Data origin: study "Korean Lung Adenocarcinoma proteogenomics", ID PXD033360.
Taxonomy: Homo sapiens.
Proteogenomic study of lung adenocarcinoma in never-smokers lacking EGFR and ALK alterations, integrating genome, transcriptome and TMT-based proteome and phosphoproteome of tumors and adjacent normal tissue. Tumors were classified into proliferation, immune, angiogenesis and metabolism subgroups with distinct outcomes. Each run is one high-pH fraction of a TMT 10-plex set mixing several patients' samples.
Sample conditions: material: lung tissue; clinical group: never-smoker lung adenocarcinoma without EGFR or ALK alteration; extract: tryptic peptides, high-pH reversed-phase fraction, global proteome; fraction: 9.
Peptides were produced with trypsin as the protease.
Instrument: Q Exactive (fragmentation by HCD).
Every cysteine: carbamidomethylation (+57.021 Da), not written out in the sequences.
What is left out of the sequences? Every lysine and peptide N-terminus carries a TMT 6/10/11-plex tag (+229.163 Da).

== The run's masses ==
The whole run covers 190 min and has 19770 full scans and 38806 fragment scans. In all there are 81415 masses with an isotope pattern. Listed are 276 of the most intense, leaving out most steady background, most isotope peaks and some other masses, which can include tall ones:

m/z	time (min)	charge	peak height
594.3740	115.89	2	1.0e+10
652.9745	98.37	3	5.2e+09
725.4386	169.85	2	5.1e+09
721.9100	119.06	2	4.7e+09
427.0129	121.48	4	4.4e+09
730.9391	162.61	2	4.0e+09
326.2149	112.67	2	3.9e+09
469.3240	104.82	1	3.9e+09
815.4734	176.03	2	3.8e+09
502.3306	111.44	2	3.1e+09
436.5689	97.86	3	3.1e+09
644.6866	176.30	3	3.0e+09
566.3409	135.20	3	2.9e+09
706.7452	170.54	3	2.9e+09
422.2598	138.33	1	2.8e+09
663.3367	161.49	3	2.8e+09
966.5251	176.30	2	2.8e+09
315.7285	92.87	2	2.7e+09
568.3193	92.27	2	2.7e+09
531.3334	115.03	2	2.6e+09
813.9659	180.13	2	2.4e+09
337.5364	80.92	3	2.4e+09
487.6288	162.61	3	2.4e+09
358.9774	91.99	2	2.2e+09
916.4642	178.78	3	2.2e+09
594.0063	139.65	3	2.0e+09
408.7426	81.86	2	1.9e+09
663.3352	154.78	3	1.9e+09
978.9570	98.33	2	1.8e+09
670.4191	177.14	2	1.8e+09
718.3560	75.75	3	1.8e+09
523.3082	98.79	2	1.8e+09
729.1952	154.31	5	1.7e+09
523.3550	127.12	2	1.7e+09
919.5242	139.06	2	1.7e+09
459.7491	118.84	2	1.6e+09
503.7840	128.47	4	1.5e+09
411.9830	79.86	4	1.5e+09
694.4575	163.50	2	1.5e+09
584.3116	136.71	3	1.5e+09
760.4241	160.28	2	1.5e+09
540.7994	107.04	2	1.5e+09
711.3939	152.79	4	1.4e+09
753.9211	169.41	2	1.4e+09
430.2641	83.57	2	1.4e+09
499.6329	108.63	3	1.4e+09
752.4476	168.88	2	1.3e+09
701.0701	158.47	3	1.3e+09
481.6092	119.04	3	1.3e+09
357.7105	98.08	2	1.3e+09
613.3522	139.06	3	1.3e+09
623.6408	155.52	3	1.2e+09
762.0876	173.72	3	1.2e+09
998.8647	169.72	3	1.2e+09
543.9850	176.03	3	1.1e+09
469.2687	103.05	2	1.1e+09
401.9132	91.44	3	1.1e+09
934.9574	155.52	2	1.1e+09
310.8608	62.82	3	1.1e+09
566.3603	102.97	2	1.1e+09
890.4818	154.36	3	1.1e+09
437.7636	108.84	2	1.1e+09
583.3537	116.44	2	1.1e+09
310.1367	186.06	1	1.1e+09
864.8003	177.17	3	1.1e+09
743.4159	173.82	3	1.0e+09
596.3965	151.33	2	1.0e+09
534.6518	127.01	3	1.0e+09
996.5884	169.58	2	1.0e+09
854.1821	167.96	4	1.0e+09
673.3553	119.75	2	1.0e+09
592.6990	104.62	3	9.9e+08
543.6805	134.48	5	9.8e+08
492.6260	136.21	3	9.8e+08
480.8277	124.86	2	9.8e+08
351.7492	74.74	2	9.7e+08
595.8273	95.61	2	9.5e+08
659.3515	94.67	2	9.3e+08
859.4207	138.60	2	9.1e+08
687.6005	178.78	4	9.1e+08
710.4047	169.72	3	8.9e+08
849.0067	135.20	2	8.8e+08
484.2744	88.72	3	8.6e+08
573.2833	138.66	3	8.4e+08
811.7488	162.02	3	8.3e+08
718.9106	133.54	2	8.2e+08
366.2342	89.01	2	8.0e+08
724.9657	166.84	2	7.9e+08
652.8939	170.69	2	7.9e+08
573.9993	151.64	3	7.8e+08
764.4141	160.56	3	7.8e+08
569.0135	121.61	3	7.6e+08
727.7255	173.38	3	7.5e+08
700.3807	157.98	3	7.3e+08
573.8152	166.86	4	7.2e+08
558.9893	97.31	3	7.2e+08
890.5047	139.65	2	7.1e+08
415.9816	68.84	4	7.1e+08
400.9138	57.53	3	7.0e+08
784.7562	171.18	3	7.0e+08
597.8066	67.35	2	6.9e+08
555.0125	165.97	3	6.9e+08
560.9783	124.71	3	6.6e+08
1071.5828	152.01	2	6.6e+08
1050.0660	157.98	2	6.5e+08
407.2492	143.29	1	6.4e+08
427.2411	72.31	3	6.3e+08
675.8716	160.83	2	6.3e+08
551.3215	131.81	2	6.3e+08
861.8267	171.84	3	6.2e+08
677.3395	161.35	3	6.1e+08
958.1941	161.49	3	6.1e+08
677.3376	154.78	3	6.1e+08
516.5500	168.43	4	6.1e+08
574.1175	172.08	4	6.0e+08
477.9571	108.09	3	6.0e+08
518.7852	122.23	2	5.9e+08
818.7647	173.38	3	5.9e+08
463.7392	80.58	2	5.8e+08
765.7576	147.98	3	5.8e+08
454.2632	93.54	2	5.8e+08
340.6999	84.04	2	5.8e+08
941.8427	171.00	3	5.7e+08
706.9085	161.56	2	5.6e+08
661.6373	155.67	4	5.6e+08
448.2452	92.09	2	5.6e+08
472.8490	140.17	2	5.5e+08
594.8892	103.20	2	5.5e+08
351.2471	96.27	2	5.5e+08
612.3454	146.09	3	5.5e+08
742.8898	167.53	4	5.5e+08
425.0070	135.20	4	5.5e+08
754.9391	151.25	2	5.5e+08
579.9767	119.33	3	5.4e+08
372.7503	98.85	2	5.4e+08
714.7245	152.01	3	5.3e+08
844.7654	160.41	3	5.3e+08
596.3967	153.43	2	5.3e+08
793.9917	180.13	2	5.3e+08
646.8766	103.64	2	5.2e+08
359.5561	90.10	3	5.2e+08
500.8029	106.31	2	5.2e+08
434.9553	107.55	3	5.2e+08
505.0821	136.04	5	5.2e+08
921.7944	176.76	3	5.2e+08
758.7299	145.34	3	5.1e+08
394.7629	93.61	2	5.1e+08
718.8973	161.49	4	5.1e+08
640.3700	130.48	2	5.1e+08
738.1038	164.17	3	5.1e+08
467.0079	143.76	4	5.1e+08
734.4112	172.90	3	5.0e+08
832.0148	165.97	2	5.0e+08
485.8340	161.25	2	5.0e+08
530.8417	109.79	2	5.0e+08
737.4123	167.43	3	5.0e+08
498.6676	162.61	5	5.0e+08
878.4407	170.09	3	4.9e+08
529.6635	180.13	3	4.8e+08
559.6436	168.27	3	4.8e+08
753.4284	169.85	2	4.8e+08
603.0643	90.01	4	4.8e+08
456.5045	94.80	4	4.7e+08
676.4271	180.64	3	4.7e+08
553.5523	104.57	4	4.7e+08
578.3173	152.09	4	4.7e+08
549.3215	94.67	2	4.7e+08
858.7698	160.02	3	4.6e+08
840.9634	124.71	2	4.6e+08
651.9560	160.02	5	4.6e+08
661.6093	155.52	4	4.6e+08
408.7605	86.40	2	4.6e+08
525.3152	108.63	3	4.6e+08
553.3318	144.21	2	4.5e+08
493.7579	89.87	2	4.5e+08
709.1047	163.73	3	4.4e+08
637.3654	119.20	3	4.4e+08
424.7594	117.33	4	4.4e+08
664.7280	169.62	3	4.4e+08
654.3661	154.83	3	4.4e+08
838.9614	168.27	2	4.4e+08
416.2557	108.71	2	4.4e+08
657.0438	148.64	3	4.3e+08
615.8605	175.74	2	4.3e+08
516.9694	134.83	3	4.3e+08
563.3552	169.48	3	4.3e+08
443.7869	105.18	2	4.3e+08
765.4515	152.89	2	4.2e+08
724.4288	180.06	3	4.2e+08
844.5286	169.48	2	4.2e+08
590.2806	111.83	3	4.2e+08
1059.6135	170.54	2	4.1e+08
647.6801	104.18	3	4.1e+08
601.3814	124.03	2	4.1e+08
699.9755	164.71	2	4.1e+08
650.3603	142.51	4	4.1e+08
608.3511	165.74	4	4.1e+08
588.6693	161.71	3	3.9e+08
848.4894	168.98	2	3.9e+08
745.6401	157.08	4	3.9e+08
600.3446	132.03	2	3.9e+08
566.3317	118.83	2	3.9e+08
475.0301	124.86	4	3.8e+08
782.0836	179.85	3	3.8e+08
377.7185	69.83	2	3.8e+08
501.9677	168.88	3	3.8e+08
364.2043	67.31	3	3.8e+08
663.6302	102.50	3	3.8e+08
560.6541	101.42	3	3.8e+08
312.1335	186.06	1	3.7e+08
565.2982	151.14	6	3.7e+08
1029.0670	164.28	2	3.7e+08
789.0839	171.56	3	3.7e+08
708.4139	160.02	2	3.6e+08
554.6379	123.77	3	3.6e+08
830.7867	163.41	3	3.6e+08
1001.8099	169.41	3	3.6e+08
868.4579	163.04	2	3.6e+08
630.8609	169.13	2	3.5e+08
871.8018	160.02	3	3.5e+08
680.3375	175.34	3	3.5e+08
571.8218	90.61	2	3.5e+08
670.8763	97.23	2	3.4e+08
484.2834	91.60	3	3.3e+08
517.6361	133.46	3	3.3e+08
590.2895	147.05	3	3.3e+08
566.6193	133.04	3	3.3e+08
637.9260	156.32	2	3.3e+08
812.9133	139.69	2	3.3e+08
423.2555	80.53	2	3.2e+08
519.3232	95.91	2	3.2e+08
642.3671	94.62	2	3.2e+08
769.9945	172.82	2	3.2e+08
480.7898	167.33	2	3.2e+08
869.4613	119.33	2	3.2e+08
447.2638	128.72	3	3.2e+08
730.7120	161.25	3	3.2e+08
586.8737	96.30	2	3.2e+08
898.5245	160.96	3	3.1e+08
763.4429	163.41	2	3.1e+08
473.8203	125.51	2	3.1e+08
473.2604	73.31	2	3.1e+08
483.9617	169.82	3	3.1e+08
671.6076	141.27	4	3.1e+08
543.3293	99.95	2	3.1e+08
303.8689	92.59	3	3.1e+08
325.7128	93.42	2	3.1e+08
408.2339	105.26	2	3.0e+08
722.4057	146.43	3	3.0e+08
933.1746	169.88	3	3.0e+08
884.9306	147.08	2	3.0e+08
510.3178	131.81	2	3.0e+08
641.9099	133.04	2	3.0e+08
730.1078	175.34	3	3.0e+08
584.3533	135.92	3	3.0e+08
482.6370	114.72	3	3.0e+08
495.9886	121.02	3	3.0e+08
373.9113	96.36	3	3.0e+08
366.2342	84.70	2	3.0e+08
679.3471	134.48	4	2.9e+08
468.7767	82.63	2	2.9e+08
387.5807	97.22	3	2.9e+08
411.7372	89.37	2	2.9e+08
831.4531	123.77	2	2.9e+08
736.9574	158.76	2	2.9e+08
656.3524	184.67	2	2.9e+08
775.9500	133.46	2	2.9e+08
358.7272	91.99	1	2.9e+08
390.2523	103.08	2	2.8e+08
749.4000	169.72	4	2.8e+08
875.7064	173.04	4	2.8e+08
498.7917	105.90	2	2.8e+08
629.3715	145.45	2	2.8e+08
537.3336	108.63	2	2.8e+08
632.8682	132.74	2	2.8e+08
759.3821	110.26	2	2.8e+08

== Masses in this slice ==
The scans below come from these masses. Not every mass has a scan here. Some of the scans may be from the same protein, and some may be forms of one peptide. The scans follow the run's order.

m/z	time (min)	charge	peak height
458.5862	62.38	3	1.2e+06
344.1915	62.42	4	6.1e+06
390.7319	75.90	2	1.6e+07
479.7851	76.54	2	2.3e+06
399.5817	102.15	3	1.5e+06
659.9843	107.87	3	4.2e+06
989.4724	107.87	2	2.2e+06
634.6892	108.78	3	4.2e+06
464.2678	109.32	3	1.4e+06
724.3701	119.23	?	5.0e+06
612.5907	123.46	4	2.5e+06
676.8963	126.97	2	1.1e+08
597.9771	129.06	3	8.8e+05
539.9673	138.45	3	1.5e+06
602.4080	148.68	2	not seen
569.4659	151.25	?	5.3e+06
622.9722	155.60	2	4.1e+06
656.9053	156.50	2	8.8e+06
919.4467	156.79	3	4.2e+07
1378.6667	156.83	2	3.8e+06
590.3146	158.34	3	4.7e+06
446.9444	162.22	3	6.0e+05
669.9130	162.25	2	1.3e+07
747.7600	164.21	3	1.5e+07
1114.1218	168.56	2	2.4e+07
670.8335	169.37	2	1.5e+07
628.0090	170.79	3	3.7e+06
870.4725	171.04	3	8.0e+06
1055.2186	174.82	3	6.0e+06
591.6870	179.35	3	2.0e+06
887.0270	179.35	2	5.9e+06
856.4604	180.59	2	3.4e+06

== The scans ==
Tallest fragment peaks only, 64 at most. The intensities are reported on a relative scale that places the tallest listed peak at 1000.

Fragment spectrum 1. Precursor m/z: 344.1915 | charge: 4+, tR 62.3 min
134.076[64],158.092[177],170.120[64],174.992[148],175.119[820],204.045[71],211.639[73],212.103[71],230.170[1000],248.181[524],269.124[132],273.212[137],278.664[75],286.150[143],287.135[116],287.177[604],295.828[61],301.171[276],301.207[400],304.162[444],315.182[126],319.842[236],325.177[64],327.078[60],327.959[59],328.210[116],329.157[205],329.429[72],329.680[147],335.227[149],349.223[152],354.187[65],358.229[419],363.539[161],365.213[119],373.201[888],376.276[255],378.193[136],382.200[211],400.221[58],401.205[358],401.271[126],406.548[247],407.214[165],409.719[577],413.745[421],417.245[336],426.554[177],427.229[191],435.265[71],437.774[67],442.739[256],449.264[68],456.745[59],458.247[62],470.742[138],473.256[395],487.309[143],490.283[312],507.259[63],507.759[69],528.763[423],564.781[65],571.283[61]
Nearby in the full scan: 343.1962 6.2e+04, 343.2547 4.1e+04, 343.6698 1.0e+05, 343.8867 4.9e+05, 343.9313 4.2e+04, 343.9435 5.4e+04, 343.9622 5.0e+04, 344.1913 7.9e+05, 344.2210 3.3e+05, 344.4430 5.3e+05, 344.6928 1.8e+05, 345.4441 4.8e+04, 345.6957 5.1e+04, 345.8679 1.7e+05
Ions assigned: 175.119 [y1] | 304.162 [y2] | 417.245 [y3] | 287.177 [y4++] | 373.201 [y6++] | 301.171 [y7+++] | 301.207 [b1] | 358.229 [b2] | 473.256 [b3] | 315.182 [b4++] | 401.205 [b6++] | 319.842 [b7+++] | 158.092 [y1-NH3] | 286.150 [y2-H2O] | 287.135 [y2-NH3] | 400.221 [y3-NH3] | 278.664 [y4-NH3++] | 442.739 [y7-NH3++] | 528.763 [y9-NH3++] | 470.742 [b7-NH3++] | 273.212 [a1] | 329.157 [internal GDR] | 230.170 [whole tag]
Putative peptide: AGDRGDRLER
Posterior probability: 99%

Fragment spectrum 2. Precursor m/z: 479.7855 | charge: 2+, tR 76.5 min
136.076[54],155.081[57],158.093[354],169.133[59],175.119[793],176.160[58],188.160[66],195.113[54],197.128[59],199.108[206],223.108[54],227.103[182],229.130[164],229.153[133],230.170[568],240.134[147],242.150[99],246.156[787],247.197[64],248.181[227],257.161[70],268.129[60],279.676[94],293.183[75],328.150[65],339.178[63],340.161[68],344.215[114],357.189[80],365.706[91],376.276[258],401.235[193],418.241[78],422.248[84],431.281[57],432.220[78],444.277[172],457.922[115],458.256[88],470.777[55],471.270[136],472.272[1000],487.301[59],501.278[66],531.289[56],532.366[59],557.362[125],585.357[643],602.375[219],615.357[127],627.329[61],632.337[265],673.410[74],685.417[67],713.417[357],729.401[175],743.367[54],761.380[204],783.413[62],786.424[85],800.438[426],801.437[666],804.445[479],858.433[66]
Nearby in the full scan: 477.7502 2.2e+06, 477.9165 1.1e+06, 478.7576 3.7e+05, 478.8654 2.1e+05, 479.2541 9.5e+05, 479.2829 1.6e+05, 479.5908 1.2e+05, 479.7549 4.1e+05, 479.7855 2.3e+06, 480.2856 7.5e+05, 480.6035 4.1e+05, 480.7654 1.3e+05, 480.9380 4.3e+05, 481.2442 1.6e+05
Ions assigned: 175.119 [y1] | 246.156 [y2] | 487.301 [y4] | 615.357 [y6] | 344.215 [b1] | 401.235 [b2] | 472.272 [b3] | 585.357 [b4] | 713.417 [b5] | 158.093 [y1-NH3] | 229.130 [y2-NH3] | 357.189 [y3-NH3] | 444.277 [a3] | 557.362 [a4] | 685.417 [a5] | 470.777 [precursor-H2O++] | 471.270 [precursor-NH3++] | 242.150 [internal LQ] | 230.170 [whole tag]
Putative peptide: NGALQAR
Posterior probability: 99%

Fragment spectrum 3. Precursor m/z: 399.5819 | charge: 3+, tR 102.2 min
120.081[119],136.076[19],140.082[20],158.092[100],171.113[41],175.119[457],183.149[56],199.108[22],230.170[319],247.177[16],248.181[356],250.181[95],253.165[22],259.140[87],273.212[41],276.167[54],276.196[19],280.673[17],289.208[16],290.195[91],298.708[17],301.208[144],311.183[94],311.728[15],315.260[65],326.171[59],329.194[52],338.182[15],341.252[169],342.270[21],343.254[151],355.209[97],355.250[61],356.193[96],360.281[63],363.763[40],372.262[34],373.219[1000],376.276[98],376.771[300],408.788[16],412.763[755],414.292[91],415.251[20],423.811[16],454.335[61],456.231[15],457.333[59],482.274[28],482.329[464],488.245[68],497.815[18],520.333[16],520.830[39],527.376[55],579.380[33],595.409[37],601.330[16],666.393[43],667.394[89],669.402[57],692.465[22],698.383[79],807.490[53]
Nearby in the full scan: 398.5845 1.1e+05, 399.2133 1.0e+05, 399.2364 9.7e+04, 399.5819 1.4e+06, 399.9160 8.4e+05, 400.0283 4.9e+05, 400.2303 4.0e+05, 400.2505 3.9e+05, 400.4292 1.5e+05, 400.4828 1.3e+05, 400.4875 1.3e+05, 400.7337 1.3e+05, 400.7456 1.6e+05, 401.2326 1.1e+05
Ions assigned: 175.119 [y1] | 276.167 [y2] | 373.219 [y3] | 488.245 [y4] | 601.330 [y5] | 698.383 [y6] | 343.254 [b1] | 250.181 [b2++] | 298.708 [b3++] | 355.250 [b4++] | 412.763 [b5++] | 158.092 [y1-NH3] | 259.140 [y2-NH3] | 355.209 [y3-H2O] | 356.193 [y3-NH3] | 482.329 [b2-NH3] | 579.380 [b3-NH3] | 290.195 [b3-NH3++] | 692.465 [b4-NH3] | 807.490 [b5-NH3] | 315.260 [a1] | 171.113 [internal PT-CO] | 199.108 [internal PT] | 326.171 [internal PLD] | 482.274 [internal RPLD] | 230.170 [whole tag]
Putative peptide: LRPLDPTR
Posterior probability: 99%

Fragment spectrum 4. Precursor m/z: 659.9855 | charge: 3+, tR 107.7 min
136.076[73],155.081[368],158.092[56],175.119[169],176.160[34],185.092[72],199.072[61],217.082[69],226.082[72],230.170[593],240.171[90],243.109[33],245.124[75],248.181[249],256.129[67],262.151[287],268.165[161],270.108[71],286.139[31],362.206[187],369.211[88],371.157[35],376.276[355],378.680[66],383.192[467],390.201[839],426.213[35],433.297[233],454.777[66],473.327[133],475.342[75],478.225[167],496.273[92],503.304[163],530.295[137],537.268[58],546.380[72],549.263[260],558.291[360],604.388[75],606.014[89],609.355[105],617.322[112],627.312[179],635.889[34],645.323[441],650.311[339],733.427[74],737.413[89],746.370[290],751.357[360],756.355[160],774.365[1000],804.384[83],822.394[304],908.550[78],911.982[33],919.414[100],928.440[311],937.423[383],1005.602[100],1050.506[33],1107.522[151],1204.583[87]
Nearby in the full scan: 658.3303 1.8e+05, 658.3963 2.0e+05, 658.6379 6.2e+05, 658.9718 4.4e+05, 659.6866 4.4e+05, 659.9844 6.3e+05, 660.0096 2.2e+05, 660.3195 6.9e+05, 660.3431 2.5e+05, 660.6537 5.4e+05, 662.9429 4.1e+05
Ions assigned: 175.119 [y1] | 262.151 [y2] | 478.225 [y4] | 549.263 [y5] | 650.311 [y6] | 751.357 [y7] | 822.394 [y8] | 937.423 [y9] | 1050.506 [y10] | 1107.522 [y11] | 1204.583 [y12] | 390.201 [b1] | 558.291 [b3] | 645.323 [b4] | 774.365 [b5] | 928.440 [b7] | 158.092 [y1-NH3] | 245.124 [y2-NH3] | 804.384 [y8-H2O] | 919.414 [y9-H2O] | 627.312 [b4-H2O] | 756.355 [b5-H2O] | 362.206 [a1] | 530.295 [a3] | 746.370 [a5] | 155.081 [internal PG] | 199.072 [internal SE-H2O] | 217.082 [internal SE] | 256.129 [internal PAS] | 268.165 [internal PGL] | 286.139 [internal GLD] | 371.157 [internal SEPG] | 383.192 [internal PGLD] | 230.170 [whole tag]
Putative peptide: CPASEPGLDATTASESR
Posterior probability: 99%

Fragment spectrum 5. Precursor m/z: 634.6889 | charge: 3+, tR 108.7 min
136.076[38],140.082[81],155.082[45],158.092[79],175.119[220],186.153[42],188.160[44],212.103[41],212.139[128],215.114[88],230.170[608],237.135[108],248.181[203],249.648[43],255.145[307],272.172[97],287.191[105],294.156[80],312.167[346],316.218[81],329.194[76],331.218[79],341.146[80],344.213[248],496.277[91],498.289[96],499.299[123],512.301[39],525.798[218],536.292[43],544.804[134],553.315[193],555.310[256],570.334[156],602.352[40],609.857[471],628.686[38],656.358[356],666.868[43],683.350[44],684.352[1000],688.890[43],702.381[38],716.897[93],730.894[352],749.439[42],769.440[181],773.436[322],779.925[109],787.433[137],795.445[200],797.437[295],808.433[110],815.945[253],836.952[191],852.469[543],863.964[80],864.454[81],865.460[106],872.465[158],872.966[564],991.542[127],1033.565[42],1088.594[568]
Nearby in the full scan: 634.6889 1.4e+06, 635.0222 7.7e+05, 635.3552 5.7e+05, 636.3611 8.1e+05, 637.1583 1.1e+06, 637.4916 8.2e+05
Ions assigned: 175.119 [y1] | 272.172 [y2] | 329.194 [y3] | 499.299 [y5] | 570.334 [y6] | 795.445 [y8] | 852.469 [y9] | 553.315 [y11++] | 609.857 [y12++] | 779.925 [y16++] | 808.433 [y17++] | 287.191 [b1] | 344.213 [b2] | 498.289 [b4] | 555.310 [b5] | 684.352 [b6] | 797.437 [b7] | 525.798 [b9++] | 666.868 [b12++] | 702.381 [b13++] | 730.894 [b14++] | 787.433 [b15++] | 815.945 [b16++] | 158.092 [y1-NH3] | 255.145 [y2-NH3] | 312.167 [y3-NH3] | 991.542 [y10-NH3] | 496.277 [y10-NH3++] | 1088.594 [y11-NH3] | 544.804 [y11-NH3++] | 1033.565 [b9-NH3] | 316.218 [a2] | 656.358 [a6] | 769.440 [a7] | 628.686 [precursor-H2O+++] | 155.082 [internal GP] | 212.103 [internal GPG] | 341.146 [internal PGGE] | 536.292 [internal PRGPQ] | 230.170 [whole tag]
Putative peptide: GGPGGELPRGPQAGLGPR
Posterior probability: 99%

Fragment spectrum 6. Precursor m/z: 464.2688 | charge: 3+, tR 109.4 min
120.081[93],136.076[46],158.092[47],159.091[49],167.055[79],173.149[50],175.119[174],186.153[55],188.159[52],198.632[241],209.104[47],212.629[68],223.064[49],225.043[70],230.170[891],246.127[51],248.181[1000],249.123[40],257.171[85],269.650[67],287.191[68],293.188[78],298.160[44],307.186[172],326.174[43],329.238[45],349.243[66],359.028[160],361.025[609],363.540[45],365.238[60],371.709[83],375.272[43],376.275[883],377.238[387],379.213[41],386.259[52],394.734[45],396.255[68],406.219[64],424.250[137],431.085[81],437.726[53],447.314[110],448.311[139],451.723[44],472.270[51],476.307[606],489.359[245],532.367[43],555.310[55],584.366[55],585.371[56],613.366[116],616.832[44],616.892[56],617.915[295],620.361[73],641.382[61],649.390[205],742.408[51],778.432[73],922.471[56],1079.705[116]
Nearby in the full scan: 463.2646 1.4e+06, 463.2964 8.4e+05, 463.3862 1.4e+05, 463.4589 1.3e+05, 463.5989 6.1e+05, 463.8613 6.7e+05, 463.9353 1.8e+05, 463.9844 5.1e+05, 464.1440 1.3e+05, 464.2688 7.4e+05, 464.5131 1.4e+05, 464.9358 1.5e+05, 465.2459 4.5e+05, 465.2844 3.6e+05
Ions assigned: 376.275 [y1] | 489.359 [y2] | 649.390 [y3] | 778.432 [y4] | 377.238 [b1] | 476.307 [b2] | 613.366 [b3] | 307.186 [b3++] | 742.408 [b4] | 371.709 [b4++] | 451.723 [b5++] | 349.243 [a1] | 448.311 [a2] | 585.371 [a3] | 120.081 [imm. F] | 230.170 [whole tag]
Putative peptide: FVHECIK
Posterior probability: 99%

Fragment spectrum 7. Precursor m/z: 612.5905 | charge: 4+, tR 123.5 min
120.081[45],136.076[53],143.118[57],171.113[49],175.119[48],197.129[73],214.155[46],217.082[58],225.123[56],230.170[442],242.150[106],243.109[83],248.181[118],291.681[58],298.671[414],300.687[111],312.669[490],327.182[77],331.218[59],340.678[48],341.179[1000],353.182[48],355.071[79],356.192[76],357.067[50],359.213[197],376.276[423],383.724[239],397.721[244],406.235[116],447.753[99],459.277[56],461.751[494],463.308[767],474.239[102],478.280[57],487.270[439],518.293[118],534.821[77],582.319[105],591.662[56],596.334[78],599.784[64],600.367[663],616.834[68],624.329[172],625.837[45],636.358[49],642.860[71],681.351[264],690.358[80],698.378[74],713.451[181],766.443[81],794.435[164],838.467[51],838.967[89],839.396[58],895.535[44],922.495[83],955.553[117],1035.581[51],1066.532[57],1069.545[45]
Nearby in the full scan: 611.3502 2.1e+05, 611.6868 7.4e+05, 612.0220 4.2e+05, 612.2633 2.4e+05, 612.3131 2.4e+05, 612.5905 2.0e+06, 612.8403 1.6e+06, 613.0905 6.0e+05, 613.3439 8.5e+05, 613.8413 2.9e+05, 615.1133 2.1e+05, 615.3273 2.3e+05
Ions assigned: 376.276 [y1] | 463.308 [y2] | 600.367 [y3] | 300.687 [y3++] | 713.451 [y4] | 955.553 [y6] | 478.280 [y6++] | 534.821 [y7++] | 642.860 [y9++] | 359.213 [b1] | 487.270 [b2] | 624.329 [b3] | 312.669 [b3++] | 681.351 [b4] | 341.179 [b4++] | 794.435 [b5] | 397.721 [b5++] | 922.495 [b6] | 461.751 [b6++] | 1035.581 [b7] | 518.293 [b7++] | 582.319 [b8++] | 625.837 [b9++] | 690.358 [b10++] | 291.681 [y3-H2O++] | 698.378 [y10-NH3++] | 616.834 [b9-H2O++] | 331.218 [a1] | 459.277 [a2] | 596.334 [a3] | 766.443 [a5] | 143.118 [internal GL-CO] | 171.113 [internal GL] | 214.155 [internal LQ-CO] | 217.082 [internal SE] | 242.150 [internal LQ] | 243.109 [internal NQ] | 356.192 [internal INQ] | 230.170 [whole tag]
Putative peptide: EQHGLQLQSEINQLHSK
Posterior probability: 99%

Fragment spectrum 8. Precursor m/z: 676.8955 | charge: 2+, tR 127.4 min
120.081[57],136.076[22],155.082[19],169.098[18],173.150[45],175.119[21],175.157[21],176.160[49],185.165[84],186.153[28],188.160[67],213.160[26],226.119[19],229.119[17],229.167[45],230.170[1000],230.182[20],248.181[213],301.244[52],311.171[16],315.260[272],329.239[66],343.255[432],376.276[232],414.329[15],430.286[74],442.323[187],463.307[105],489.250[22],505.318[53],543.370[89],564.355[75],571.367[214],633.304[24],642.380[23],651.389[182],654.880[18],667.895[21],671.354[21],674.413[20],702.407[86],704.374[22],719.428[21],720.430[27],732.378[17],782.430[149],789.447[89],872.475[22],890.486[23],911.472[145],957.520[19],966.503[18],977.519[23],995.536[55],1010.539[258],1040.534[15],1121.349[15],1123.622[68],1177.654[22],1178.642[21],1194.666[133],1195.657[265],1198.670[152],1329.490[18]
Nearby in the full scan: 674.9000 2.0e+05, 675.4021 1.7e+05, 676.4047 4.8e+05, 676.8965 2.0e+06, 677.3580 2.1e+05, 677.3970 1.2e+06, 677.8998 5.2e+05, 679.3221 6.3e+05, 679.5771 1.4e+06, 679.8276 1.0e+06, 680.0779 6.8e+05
Ions assigned: 376.276 [y1] | 463.307 [y2] | 564.355 [y3] | 651.389 [y4] | 782.430 [y5] | 911.472 [y6] | 1010.539 [y7] | 343.255 [b1] | 442.323 [b2] | 571.367 [b3] | 702.407 [b4] | 789.447 [b5] | 890.486 [b6] | 977.519 [b7] | 872.475 [b6-H2O] | 315.260 [a1] | 414.329 [a2] | 543.370 [a3] | 674.413 [a4] | 667.895 [precursor-H2O++] | 229.119 [internal VE] | 230.170 [whole tag]
Putative peptide: IVEMSTSK
Posterior probability: 99%

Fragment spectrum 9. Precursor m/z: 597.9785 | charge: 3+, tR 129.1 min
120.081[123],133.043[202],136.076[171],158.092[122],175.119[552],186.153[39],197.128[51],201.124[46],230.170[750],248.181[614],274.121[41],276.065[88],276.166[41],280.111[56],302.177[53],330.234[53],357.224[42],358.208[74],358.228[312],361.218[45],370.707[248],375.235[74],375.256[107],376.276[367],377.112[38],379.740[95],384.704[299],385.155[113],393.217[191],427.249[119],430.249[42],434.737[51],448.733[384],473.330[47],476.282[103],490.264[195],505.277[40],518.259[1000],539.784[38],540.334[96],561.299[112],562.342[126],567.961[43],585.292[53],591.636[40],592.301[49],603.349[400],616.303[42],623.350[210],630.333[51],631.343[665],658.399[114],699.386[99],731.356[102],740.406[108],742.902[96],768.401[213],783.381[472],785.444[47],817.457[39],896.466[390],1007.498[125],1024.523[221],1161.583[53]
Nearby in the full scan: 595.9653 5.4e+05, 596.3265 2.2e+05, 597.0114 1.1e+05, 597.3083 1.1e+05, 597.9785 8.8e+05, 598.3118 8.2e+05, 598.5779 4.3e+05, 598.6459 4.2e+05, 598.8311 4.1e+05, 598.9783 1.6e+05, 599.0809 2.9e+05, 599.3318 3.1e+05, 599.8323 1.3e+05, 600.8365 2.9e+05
Ions assigned: 175.119 [y1] | 375.235 [y3] | 476.282 [y4] | 623.350 [y5] | 783.381 [y6] | 1024.523 [y8] | 1161.583 [y9] | 358.228 [b1] | 518.259 [b2] | 631.343 [b3] | 768.401 [b4] | 384.704 [b4++] | 896.466 [b5] | 448.733 [b5++] | 505.277 [b6++] | 585.292 [b7++] | 158.092 [y1-NH3] | 357.224 [y3-H2O] | 358.208 [y3-NH3] | 1007.498 [y8-NH3] | 330.234 [a1] | 490.264 [a2] | 603.349 [a3] | 740.406 [a4] | 592.301 [precursor-NH3+++] | 201.124 [internal SL] | 274.121 [internal CI] | 120.081 [imm. F] | 133.043 [imm. C(cam)] | 230.170 [whole tag]
Putative peptide: QCIHQLCFTSLR
Posterior probability: 99%

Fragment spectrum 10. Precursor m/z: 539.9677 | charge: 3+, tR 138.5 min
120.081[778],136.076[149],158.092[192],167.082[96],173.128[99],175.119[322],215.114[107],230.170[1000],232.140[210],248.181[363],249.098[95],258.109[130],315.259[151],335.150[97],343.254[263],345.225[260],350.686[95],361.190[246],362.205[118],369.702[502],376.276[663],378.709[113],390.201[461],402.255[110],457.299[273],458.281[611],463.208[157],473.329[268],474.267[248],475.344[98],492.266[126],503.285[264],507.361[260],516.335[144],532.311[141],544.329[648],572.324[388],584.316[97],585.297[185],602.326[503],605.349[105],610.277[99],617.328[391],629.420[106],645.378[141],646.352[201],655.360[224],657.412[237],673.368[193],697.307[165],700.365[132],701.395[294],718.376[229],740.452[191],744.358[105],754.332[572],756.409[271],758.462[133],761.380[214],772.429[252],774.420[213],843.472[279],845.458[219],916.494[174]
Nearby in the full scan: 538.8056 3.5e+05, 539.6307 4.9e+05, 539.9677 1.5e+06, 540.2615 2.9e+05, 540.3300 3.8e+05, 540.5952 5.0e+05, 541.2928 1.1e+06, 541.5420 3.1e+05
Ions assigned: 175.119 [y1] | 232.140 [y2] | 345.225 [y3] | 474.267 [y4] | 602.326 [y5] | 701.395 [y6] | 772.429 [y7] | 843.472 [y8] | 343.254 [b1] | 458.281 [b2] | 572.324 [b3] | 673.368 [b4] | 774.420 [b5] | 845.458 [b6] | 916.494 [b7] | 158.092 [y1-NH3] | 215.114 [y2-NH3] | 584.316 [y5-H2O] | 585.297 [y5-NH3] | 655.360 [b4-H2O] | 756.409 [b5-H2O] | 315.259 [a1] | 544.329 [a3] | 645.378 [a4] | 230.170 [whole tag]
Putative peptide: LDNTTAAVQELGR via the M+1 peak
Posterior probability: 99%

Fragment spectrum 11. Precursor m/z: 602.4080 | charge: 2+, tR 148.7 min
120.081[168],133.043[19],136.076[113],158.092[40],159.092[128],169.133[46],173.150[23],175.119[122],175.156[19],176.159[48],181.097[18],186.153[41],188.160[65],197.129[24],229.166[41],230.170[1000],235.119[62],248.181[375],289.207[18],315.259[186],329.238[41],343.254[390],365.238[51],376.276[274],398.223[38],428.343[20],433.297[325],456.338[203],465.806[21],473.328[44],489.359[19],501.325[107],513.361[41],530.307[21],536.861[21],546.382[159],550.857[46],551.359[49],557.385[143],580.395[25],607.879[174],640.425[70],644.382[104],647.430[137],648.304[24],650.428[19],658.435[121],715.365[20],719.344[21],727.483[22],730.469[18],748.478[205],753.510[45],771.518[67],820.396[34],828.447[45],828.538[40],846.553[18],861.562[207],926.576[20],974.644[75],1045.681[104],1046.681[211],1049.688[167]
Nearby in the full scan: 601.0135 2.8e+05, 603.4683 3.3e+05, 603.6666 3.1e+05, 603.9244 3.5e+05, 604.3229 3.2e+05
Ions assigned: 376.276 [y1] | 433.297 [y2] | 546.382 [y3] | 647.430 [y4] | 748.478 [y5] | 861.562 [y6] | 343.254 [b1] | 456.338 [b2] | 557.385 [b3] | 658.435 [b4] | 771.518 [b5] | 828.538 [b6] | 730.469 [y5-H2O] | 640.425 [b4-H2O] | 753.510 [b5-H2O] | 315.259 [a1] | 428.343 [a2] | 230.170 [whole tag]
Putative peptide: LLTTIGK
Posterior probability: 95%

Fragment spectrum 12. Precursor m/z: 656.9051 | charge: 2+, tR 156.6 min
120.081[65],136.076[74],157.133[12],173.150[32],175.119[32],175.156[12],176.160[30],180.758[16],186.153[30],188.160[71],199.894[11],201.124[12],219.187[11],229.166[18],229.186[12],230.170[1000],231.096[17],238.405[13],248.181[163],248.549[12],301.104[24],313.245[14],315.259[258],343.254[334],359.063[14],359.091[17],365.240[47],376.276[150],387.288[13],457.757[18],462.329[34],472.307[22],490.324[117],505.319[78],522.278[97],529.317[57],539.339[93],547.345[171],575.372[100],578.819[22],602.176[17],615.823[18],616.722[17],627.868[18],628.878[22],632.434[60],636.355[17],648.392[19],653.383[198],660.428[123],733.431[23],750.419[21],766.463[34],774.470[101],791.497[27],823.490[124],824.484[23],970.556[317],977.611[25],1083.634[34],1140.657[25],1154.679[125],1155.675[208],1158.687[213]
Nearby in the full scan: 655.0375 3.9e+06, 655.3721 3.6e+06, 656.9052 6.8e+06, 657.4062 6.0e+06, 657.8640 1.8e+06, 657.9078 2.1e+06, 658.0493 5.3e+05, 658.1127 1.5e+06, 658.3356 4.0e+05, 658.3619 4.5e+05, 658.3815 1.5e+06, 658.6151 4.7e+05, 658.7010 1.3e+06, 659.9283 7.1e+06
Ions assigned: 539.339 [y2] | 653.383 [y3] | 766.463 [y4] | 823.490 [y5] | 970.556 [y6] | 343.254 [b1] | 490.324 [b2] | 547.345 [b3] | 660.428 [b4] | 774.470 [b5] | 636.355 [y3-NH3] | 472.307 [b2-H2O] | 315.259 [a1] | 462.329 [a2] | 632.434 [a4] | 648.392 [precursor-NH3++] | 120.081 [imm. F] | 136.076 [imm. Y] | 230.170 [whole tag]
Putative peptide: IFGINKY
Posterior probability: 90%

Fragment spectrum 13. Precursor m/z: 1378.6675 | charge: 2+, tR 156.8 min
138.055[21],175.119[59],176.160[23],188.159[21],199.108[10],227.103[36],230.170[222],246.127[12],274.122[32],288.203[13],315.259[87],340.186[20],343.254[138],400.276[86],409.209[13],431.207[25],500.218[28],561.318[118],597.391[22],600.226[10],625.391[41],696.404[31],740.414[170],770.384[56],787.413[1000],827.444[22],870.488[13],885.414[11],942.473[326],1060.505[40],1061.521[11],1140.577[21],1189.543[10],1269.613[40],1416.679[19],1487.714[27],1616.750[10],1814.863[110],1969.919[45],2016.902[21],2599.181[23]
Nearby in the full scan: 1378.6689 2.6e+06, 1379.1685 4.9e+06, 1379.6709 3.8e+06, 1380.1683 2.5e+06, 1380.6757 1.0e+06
Ions assigned: 175.119 [y1] | 288.203 [y2] | 561.318 [y4] | 787.413 [y6] | 1060.505 [y9] | 1189.543 [y10] | 1416.679 [y12] | 1487.714 [y13] | 1616.750 [y14] | 1814.863 [y16] | 2016.902 [y18] | 343.254 [b1] | 400.276 [b2] | 625.391 [b4] | 740.414 [b5] | 827.444 [b6] | 942.473 [b7] | 1140.577 [b9] | 1269.613 [b10] | 1969.919 [b17] | 431.207 [y3-NH3] | 770.384 [y6-NH3] | 885.414 [y7-NH3] | 315.259 [a1] | 597.391 [a4] | 199.108 [internal PT] | 227.103 [internal PE] | 246.127 [internal LC-CO] | 274.122 [internal LC] | 340.186 [internal PEL] | 500.218 [internal PELC] | 230.170 [whole tag]
Putative peptide: LGPQDSDPTEANLESADPELCIR
Posterior probability: 99%

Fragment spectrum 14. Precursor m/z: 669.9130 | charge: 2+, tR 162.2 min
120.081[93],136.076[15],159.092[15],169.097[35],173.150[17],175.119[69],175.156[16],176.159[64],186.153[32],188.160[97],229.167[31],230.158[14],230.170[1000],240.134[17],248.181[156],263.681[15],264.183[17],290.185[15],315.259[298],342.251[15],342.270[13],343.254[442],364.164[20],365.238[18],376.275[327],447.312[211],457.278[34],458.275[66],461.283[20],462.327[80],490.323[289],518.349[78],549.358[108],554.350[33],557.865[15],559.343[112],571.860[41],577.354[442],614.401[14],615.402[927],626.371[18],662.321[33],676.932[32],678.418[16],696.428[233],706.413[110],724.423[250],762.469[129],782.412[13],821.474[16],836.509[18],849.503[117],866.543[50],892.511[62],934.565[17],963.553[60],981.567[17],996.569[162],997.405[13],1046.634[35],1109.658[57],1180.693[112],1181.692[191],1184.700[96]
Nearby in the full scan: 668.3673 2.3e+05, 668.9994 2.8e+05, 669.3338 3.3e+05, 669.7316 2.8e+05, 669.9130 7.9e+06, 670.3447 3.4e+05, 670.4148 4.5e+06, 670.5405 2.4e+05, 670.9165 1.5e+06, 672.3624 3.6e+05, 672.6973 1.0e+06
Ions assigned: 376.275 [y1] | 447.312 [y2] | 518.349 [y3] | 615.402 [y4] | 762.469 [y5] | 849.503 [y6] | 996.569 [y7] | 343.254 [b1] | 490.323 [b2] | 577.354 [b3] | 724.423 [b4] | 821.474 [b5] | 892.511 [b6] | 963.553 [b7] | 559.343 [b3-H2O] | 706.413 [b4-H2O] | 315.259 [a1] | 462.327 [a2] | 549.358 [a3] | 696.428 [a4] | 169.097 [internal PA] | 240.134 [internal PAA] | 120.081 [imm. F] | 230.170 [whole tag]
Putative peptide: LFSFPAAK
Posterior probability: 99%

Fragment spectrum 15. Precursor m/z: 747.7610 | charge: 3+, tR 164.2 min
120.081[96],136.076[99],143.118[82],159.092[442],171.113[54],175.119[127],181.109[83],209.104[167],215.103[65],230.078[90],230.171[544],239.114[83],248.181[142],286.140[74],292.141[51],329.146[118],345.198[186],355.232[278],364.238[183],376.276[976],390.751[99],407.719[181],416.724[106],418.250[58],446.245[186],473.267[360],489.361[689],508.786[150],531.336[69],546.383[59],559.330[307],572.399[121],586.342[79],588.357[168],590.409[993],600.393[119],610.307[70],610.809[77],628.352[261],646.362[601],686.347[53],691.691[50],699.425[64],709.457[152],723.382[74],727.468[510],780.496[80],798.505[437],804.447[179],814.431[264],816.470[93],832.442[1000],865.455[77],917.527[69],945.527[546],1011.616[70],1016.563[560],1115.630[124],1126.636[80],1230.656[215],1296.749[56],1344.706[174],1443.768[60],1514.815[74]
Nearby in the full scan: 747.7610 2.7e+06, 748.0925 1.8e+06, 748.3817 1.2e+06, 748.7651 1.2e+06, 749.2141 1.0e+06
Ions assigned: 376.276 [y1] | 489.361 [y2] | 590.409 [y3] | 727.468 [y4] | 364.238 [y4++] | 798.505 [y5] | 1011.616 [y7] | 1126.636 [y8] | 1296.749 [y10] | 345.198 [b1] | 446.245 [b2] | 559.330 [b3] | 646.362 [b4] | 832.442 [b5] | 945.527 [b6] | 1016.563 [b7] | 1115.630 [b8] | 1230.656 [b9] | 1344.706 [b10] | 1443.768 [b11] | 1514.815 [b12] | 572.399 [y3-H2O] | 709.457 [y4-H2O] | 355.232 [y4-H2O++] | 780.496 [y5-H2O] | 390.751 [y5-H2O++] | 628.352 [b4-H2O] | 814.431 [b5-H2O] | 418.250 [a2] | 531.336 [a3] | 804.447 [a5] | 917.527 [a6] | 143.118 [internal AV-CO] | 171.113 [internal AV] | 181.109 [internal AH-CO] | 209.104 [internal AH] | 215.103 [internal VD] | 230.078 [internal DN] | 239.114 [internal HT] | 286.140 [internal AVD] | 329.146 [internal VDN] | 159.092 [imm. W] | 230.171 [whole tag]
Putative peptide: DTLSWLAVDNVAHTIK
Posterior probability: 99%

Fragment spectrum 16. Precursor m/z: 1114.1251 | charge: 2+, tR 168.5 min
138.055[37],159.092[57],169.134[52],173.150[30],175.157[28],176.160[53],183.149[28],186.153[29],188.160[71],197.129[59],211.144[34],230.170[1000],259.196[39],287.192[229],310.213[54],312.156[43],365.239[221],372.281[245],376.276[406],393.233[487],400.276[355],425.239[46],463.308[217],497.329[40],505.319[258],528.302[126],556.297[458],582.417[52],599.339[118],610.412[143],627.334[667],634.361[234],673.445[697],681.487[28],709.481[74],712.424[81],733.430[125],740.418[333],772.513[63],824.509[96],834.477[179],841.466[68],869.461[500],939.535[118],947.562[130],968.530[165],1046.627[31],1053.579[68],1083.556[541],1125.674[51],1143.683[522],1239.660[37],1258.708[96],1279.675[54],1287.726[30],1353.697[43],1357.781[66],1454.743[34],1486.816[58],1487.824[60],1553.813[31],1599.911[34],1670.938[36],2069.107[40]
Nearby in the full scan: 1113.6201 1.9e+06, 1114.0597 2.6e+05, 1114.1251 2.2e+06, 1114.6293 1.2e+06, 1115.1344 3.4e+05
Ions assigned: 376.276 [y1] | 463.308 [y2] | 673.445 [y4] | 772.513 [y5] | 1287.726 [y10] | 287.192 [b1] | 400.276 [b2] | 497.329 [b3] | 610.412 [b4] | 709.481 [b5] | 824.509 [b6] | 939.535 [b7] | 1053.579 [b9] | 1239.660 [b10] | 1353.697 [b11] | 1454.743 [b12] | 1553.813 [b13] | 259.196 [a1] | 372.281 [a2] | 582.417 [a4] | 681.487 [a5] | 310.213 [internal PLV] | 425.239 [internal PLVD] | 159.092 [imm. W] | 230.170 [whole tag]
Putative peptide: GLPLVDDGGWNTVPISK via the M+1 peak
Posterior probability: 90%
Likely co-fragmented peptide: YYAIEVDPVLTVEEK [z=2] - 505.319 [y2] | 556.297 [b2] | 627.334 [b3] | 634.361 [y3] | 733.430 [y4] | 740.418 [b4] | 834.477 [y5] | 869.461 [b5] | 947.562 [y6] | 968.530 [b6] | 1046.627 [y7] | 1083.556 [b7] | 1143.683 [y8] | 1258.708 [y9] | 1279.675 [b9] | 1357.781 [y10] | 1486.816 [y11] | 1599.911 [y12] | 1670.938 [y13]

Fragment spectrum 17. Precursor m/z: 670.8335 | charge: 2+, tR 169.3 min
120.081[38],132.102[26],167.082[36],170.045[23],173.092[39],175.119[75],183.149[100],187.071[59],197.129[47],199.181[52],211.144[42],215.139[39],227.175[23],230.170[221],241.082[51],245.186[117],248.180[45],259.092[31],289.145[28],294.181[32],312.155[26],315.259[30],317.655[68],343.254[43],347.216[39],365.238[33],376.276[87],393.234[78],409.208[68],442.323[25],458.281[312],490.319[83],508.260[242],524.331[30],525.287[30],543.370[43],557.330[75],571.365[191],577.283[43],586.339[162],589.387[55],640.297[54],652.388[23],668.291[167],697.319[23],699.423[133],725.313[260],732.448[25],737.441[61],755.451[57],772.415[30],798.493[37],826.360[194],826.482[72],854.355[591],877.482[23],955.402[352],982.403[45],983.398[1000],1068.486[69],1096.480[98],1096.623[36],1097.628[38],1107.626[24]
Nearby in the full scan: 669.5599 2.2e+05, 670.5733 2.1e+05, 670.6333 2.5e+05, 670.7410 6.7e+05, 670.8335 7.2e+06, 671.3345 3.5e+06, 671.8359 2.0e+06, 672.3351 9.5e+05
Ions assigned: 132.102 [y1] | 245.186 [y2] | 393.234 [b1] | 508.260 [b2] | 668.291 [b3] | 725.313 [b4] | 854.355 [b5] | 983.398 [b6] | 1096.480 [b7] | 227.175 [y2-H2O] | 365.238 [a1] | 640.297 [a3] | 697.319 [a4] | 826.360 [a5] | 955.402 [a6] | 1068.486 [a7] | 187.071 [internal GE] | 241.082 [internal EE-H2O] | 259.092 [internal EE] | 230.170 [whole tag]
Putative peptide: YDCGEEILI
Posterior probability: 99%

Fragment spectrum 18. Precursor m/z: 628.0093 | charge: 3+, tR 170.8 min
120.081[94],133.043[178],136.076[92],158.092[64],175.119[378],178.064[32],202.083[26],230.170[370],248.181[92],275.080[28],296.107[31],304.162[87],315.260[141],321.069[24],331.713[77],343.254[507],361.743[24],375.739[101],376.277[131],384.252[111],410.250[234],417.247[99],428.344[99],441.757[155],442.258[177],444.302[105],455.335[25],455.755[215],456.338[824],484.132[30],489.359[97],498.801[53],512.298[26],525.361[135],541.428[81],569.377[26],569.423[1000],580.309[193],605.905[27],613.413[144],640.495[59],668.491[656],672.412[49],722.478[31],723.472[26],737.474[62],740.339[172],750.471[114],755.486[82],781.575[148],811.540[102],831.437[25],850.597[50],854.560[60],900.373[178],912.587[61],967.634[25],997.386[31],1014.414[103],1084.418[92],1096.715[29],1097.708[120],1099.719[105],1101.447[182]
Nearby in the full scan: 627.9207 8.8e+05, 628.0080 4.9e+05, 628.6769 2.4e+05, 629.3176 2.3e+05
Ions assigned: 175.119 [y1] | 304.162 [y2] | 417.247 [y3] | 580.309 [y4] | 740.339 [y5] | 900.373 [y6] | 1014.414 [y7] | 1101.447 [y8] | 343.254 [b1] | 456.338 [b2] | 569.423 [b3] | 668.491 [b4] | 781.575 [b5] | 158.092 [y1-NH3] | 997.386 [y7-NH3] | 1084.418 [y8-NH3] | 850.597 [b6-H2O] | 315.260 [a1] | 428.344 [a2] | 541.428 [a3] | 640.495 [a4] | 202.083 [internal SN] | 275.080 [internal NC] | 321.069 [internal CC] | 484.132 [internal CCY] | 133.043 [imm. C(cam)] | 136.076 [imm. Y] | 230.170 [whole tag]
Putative peptide: LLIVLSNCCYLER
Posterior probability: 99%

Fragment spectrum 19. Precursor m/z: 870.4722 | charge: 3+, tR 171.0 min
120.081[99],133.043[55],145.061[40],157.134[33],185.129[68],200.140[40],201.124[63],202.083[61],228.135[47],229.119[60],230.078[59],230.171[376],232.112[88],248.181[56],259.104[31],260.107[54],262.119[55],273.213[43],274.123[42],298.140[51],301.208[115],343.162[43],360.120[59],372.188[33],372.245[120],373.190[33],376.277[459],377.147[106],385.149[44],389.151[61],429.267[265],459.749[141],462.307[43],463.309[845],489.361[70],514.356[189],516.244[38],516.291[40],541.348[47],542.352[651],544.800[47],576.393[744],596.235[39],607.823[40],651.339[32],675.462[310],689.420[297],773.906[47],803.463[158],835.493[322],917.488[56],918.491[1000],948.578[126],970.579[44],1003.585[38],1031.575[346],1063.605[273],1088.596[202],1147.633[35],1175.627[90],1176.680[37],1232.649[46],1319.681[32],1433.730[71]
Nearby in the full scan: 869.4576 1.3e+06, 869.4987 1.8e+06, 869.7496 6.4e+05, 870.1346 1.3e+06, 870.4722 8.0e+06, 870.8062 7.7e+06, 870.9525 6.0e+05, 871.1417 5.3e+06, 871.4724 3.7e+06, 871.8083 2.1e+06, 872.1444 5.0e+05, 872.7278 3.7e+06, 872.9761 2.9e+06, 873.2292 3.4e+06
Ions assigned: 376.277 [y1] | 463.309 [y2] | 576.393 [y3] | 675.462 [y4] | 835.493 [y5] | 948.578 [y6] | 1063.605 [y7] | 1176.680 [y8] | 301.208 [b1] | 372.245 [b2] | 429.267 [b3] | 542.352 [b4] | 689.420 [b5] | 803.463 [b6] | 918.491 [b7] | 1031.575 [b8] | 1088.596 [b9] | 1175.627 [b10] | 1232.649 [b11] | 1319.681 [b12] | 1433.730 [b13] | 273.213 [a1] | 514.356 [a4] | 1003.585 [a8] | 1147.633 [a10] | 145.061 [internal GS] | 200.140 [internal NI-CO] | 201.124 [internal IS] | 202.083 [internal SN] | 228.135 [internal NI] | 229.119 [internal DL] | 230.078 [internal ND] | 232.112 [internal CV-CO] | 259.104 [internal GSN] | 260.107 [internal CV] | 262.119 [internal FN] | 274.123 [internal LC] | 343.162 [internal NDL] | 372.188 [internal GSNI] | 373.190 [internal LCV] | 377.147 [internal FND] | 389.151 [internal DLC] | 120.081 [imm. F] | 133.043 [imm. C(cam)] | 230.171 [whole tag]
Putative peptide: AAGIFNDLGSGSNIDLCVISK
Posterior probability: 99%

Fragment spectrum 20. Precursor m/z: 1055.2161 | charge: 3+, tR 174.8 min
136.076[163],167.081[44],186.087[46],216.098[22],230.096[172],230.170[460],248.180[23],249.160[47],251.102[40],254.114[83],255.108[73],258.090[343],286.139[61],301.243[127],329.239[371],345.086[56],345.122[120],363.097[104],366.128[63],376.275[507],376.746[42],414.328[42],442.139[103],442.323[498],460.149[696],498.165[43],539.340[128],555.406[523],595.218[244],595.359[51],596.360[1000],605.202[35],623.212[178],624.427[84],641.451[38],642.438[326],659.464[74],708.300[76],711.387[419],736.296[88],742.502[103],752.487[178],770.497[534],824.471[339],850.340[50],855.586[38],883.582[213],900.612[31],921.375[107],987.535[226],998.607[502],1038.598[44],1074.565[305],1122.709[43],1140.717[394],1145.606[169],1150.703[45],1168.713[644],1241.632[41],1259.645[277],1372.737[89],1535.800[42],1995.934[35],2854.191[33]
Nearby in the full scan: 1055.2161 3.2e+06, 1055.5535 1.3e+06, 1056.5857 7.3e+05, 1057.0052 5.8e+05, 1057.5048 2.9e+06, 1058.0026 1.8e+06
Ions assigned: 376.275 [y1] | 539.340 [y2] | 596.360 [y3] | 711.387 [y4] | 824.471 [y5] | 987.535 [y6] | 1074.565 [y7] | 1145.606 [y8] | 1259.645 [y9] | 1372.737 [y10] | 1535.800 [y11] | 329.239 [b1] | 442.323 [b2] | 555.406 [b3] | 642.438 [b4] | 770.497 [b5] | 883.582 [b6] | 998.607 [b7] | 1168.713 [b9] | 1241.632 [y9-H2O] | 624.427 [b4-H2O] | 752.487 [b5-H2O] | 1038.598 [b8-NH3] | 1150.703 [b9-H2O] | 301.243 [a1] | 414.328 [a2] | 742.502 [a5] | 855.586 [a6] | 1140.717 [a9] | 186.087 [internal NA] | 216.098 [internal SQ] | 230.096 [internal PC-CO] | 251.102 [internal SY] | 258.090 [internal PC] | 286.139 [internal LDG] | 345.086 [internal CSD-H2O] | 345.122 [internal PCS] | 363.097 [internal CSD] | 366.128 [internal SDY] | 460.149 [internal PCSD] | 623.212 [internal PCSDY] | 736.296 [internal PCSDYI] | 136.076 [imm. Y] | 230.170 [whole tag]
Putative peptide: VILSQLDGIPCSDYINASYIDGYK via the M+1 peak
Posterior probability: 99%

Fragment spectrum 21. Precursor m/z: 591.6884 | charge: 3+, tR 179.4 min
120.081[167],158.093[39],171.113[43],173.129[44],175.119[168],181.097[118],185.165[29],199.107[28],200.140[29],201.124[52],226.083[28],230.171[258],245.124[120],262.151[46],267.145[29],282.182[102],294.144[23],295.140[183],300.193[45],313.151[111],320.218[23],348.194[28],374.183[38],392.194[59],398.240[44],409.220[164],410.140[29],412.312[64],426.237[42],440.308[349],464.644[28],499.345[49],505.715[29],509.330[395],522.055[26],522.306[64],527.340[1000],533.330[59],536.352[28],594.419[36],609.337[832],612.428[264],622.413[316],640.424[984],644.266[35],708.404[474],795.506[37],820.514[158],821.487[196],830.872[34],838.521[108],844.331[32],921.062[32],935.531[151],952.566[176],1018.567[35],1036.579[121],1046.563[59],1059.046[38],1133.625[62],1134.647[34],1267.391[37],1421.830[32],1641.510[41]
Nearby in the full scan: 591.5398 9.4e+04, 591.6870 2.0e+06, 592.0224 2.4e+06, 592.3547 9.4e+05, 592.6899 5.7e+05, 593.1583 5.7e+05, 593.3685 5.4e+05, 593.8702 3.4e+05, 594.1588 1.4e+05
Ions assigned: 175.119 [y1] | 262.151 [y2] | 409.220 [y3] | 522.306 [y4] | 609.337 [y5] | 708.404 [y6] | 821.487 [y7] | 935.531 [y8] | 1036.579 [y9] | 1133.625 [y10] | 440.308 [b2] | 527.340 [b3] | 640.424 [b4] | 838.521 [b6] | 952.566 [b7] | 158.093 [y1-NH3] | 245.124 [y2-NH3] | 392.194 [y3-NH3] | 1018.567 [y9-H2O] | 509.330 [b3-H2O] | 622.413 [b4-H2O] | 820.514 [b6-H2O] | 412.312 [a2] | 499.345 [a3] | 612.428 [a4] | 171.113 [internal PT-CO] | 173.129 [internal IS-CO] | 181.097 [internal PT-H2O] | 199.107 [internal PT] | 201.124 [internal IS] | 282.182 [internal LVS-H2O] | 295.140 [internal PTN-H2O] | 300.193 [internal LVS] | 313.151 [internal PTN] | 348.194 [internal SLF] | 426.237 [internal IPTN] | 120.081 [imm. F] | 230.171 [whole tag]
Putative peptide: PISIPTNLVSLFSR
Posterior probability: 99%

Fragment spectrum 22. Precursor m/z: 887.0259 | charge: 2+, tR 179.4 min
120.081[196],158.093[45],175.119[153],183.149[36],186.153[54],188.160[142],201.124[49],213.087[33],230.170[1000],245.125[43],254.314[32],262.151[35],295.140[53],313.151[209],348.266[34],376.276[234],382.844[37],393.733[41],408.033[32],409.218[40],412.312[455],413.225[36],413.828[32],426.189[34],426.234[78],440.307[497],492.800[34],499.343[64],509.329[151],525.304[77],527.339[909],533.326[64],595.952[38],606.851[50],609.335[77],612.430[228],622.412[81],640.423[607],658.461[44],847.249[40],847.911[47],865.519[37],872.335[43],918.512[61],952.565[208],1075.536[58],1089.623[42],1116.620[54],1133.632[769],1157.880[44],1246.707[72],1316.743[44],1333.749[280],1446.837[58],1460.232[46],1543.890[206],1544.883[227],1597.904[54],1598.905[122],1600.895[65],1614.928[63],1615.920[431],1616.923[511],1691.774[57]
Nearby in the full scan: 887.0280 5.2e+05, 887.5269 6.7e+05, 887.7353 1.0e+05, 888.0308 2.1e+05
The same neutral mass as scan 21, at another charge and at about the same time. Shared peaks include that scan's b3, b4, b7, y1, y2, y3, y5 and y10.
Ions assigned: 175.119 [y1] | 262.151 [y2] | 409.218 [y3] | 609.335 [y5] | 1133.632 [y10] | 1246.707 [y11] | 1333.749 [y12] | 1446.837 [y13] | 440.307 [b2] | 527.339 [b3] | 640.423 [b4] | 952.565 [b7] | 158.093 [y1-NH3] | 245.125 [y2-NH3] | 918.512 [y8-NH3] | 509.329 [b3-H2O] | 622.412 [b4-H2O] | 412.312 [a2] | 499.343 [a3] | 612.430 [a4] | 201.124 [internal IS] | 295.140 [internal PTN-H2O] | 313.151 [internal PTN] | 426.234 [internal IPTN] | 525.304 [internal PTNLV] | 120.081 [imm. F] | 230.170 [whole tag]
Putative peptide: PISIPTNLVSLFSR
Posterior probability: 99%

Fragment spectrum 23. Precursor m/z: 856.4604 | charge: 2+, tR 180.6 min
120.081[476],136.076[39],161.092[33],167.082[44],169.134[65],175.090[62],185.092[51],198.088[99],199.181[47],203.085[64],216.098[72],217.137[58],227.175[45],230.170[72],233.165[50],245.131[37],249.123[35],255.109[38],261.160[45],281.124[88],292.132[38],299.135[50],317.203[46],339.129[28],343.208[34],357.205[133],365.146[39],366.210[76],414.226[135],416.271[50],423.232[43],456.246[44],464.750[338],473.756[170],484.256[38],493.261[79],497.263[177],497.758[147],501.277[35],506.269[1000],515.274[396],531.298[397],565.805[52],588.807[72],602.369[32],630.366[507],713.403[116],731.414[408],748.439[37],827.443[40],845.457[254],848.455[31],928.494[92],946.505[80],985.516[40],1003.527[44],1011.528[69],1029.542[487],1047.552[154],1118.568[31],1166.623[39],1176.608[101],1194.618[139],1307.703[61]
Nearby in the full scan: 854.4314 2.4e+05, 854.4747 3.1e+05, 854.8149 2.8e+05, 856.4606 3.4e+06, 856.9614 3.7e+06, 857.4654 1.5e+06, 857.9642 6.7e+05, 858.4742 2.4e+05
Ions assigned: 161.092 [y2] | 292.132 [y3] | 317.203 [b1] | 416.271 [b2] | 531.298 [b3] | 630.366 [b4] | 731.414 [b5] | 845.457 [b6] | 946.505 [b7] | 1047.552 [b8] | 1194.618 [b9] | 1307.703 [b10] | 713.403 [b5-H2O] | 827.443 [b6-H2O] | 928.494 [b7-H2O] | 1029.542 [b8-H2O] | 1176.608 [b9-H2O] | 602.369 [a4] | 1166.623 [a9] | 175.090 [internal MA-CO] | 198.088 [internal TN-H2O] | 199.181 [internal LL-CO] | 203.085 [internal MA] | 216.098 [internal TN] | 217.137 [internal LM-CO] | 227.175 [internal LL] | 233.165 [internal FL-CO] | 245.131 [internal LM] | 249.123 [internal TF] | 261.160 [internal FL] | 120.081 [imm. F] | 230.170 [whole tag]
Putative peptide: SVDVTNTTFLLMAA
Posterior probability: 99%

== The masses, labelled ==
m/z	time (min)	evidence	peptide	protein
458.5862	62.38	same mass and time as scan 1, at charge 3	AGDRGDRLER	EIF4G1
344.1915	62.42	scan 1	AGDRGDRLER	EIF4G1
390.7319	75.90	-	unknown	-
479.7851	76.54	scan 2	NGALQAR	EXOC2 (or a close relative)
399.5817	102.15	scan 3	LRPLDPTR	EIF4G1
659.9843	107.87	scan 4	CPASEPGLDATTASESR	INF2
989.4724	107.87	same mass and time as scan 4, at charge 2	CPASEPGLDATTASESR	INF2
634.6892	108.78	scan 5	GGPGGELPRGPQAGLGPR	a variant or close relative of EIF4G1
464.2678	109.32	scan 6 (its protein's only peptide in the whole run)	FVHECIK	PGAP1 (rests on one peptide)
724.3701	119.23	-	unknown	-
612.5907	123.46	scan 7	EQHGLQLQSEINQLHSK	EEA1
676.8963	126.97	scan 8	IVEMSTSK	EIF5A (or a close relative)
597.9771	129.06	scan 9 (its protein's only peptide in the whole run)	QCIHQLCFTSLR	MFAP5 (rests on one peptide)
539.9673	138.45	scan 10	LDNTTAAVQELGR via the M+1 peak	EEA1
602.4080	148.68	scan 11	LLTTIGK	EIF4G1 (or a close relative)
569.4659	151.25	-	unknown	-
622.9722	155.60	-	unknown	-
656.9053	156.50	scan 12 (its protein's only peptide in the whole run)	IFGINKY	ORMDL1 (or a close relative) (rests on one peptide)
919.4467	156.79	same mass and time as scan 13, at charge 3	LGPQDSDPTEANLESADPELCIR	INF2
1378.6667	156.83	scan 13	LGPQDSDPTEANLESADPELCIR	INF2
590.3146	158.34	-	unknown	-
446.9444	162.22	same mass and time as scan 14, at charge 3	LFSFPAAK	INF2
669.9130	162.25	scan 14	LFSFPAAK	INF2
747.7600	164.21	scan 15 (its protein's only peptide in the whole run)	DTLSWLAVDNVAHTIK	MR1 (rests on one peptide)
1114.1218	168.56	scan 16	GLPLVDDGGWNTVPISK via the M+1 peak	EIF4G1
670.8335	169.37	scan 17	YDCGEEILI	EIF5A (or a close relative)
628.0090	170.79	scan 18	LLIVLSNCCYLER	EXOC2
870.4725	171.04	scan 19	AAGIFNDLGSGSNIDLCVISK	PSMB7
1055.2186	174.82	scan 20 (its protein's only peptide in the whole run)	VILSQLDGIPCSDYINASYIDGYK via the M+1 peak	PTPRE (rests on one peptide)
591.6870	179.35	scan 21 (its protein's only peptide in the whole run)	PISIPTNLVSLFSR	PATL1 (rests on one peptide)
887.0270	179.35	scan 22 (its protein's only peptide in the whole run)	PISIPTNLVSLFSR	PATL1 (rests on one peptide)
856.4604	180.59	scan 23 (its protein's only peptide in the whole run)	SVDVTNTTFLLMAA	COPE (rests on one peptide)

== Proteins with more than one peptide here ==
- Scans 1, 3, 5, 11 and 16: 5 peptides of Eukaryotic translation initiation factor 4 gamma 1 (EIF4G1, Q04637) or of its close relatives.
- Scans 2 and 18: 2 peptides of Exocyst complex component 2 (EXOC2, Q96KP1). These scans cover residues 711-723 and 849-855 of its 924 residues. 1 of the peptides could also come from a close relative.
- Scans 4, 13 and 14: 3 peptides of Inverted formin-2 (INF2, Q27J81). These scans cover residues 18-40, 605-612 and 1029-1045 of its 1249 residues.
- Scans 7 and 10: 2 peptides of Early endosome antigen 1 (EEA1, Q15075). These scans cover residues 406-422 and 1320-1332 of its 1411 residues.
- Scans 8 and 17: 2 peptides of Eukaryotic translation initiation factor 5A-1 (EIF5A, P63241). These scans cover residues 40-47 and 127-135 of its 154 residues. Each could also come from a close relative.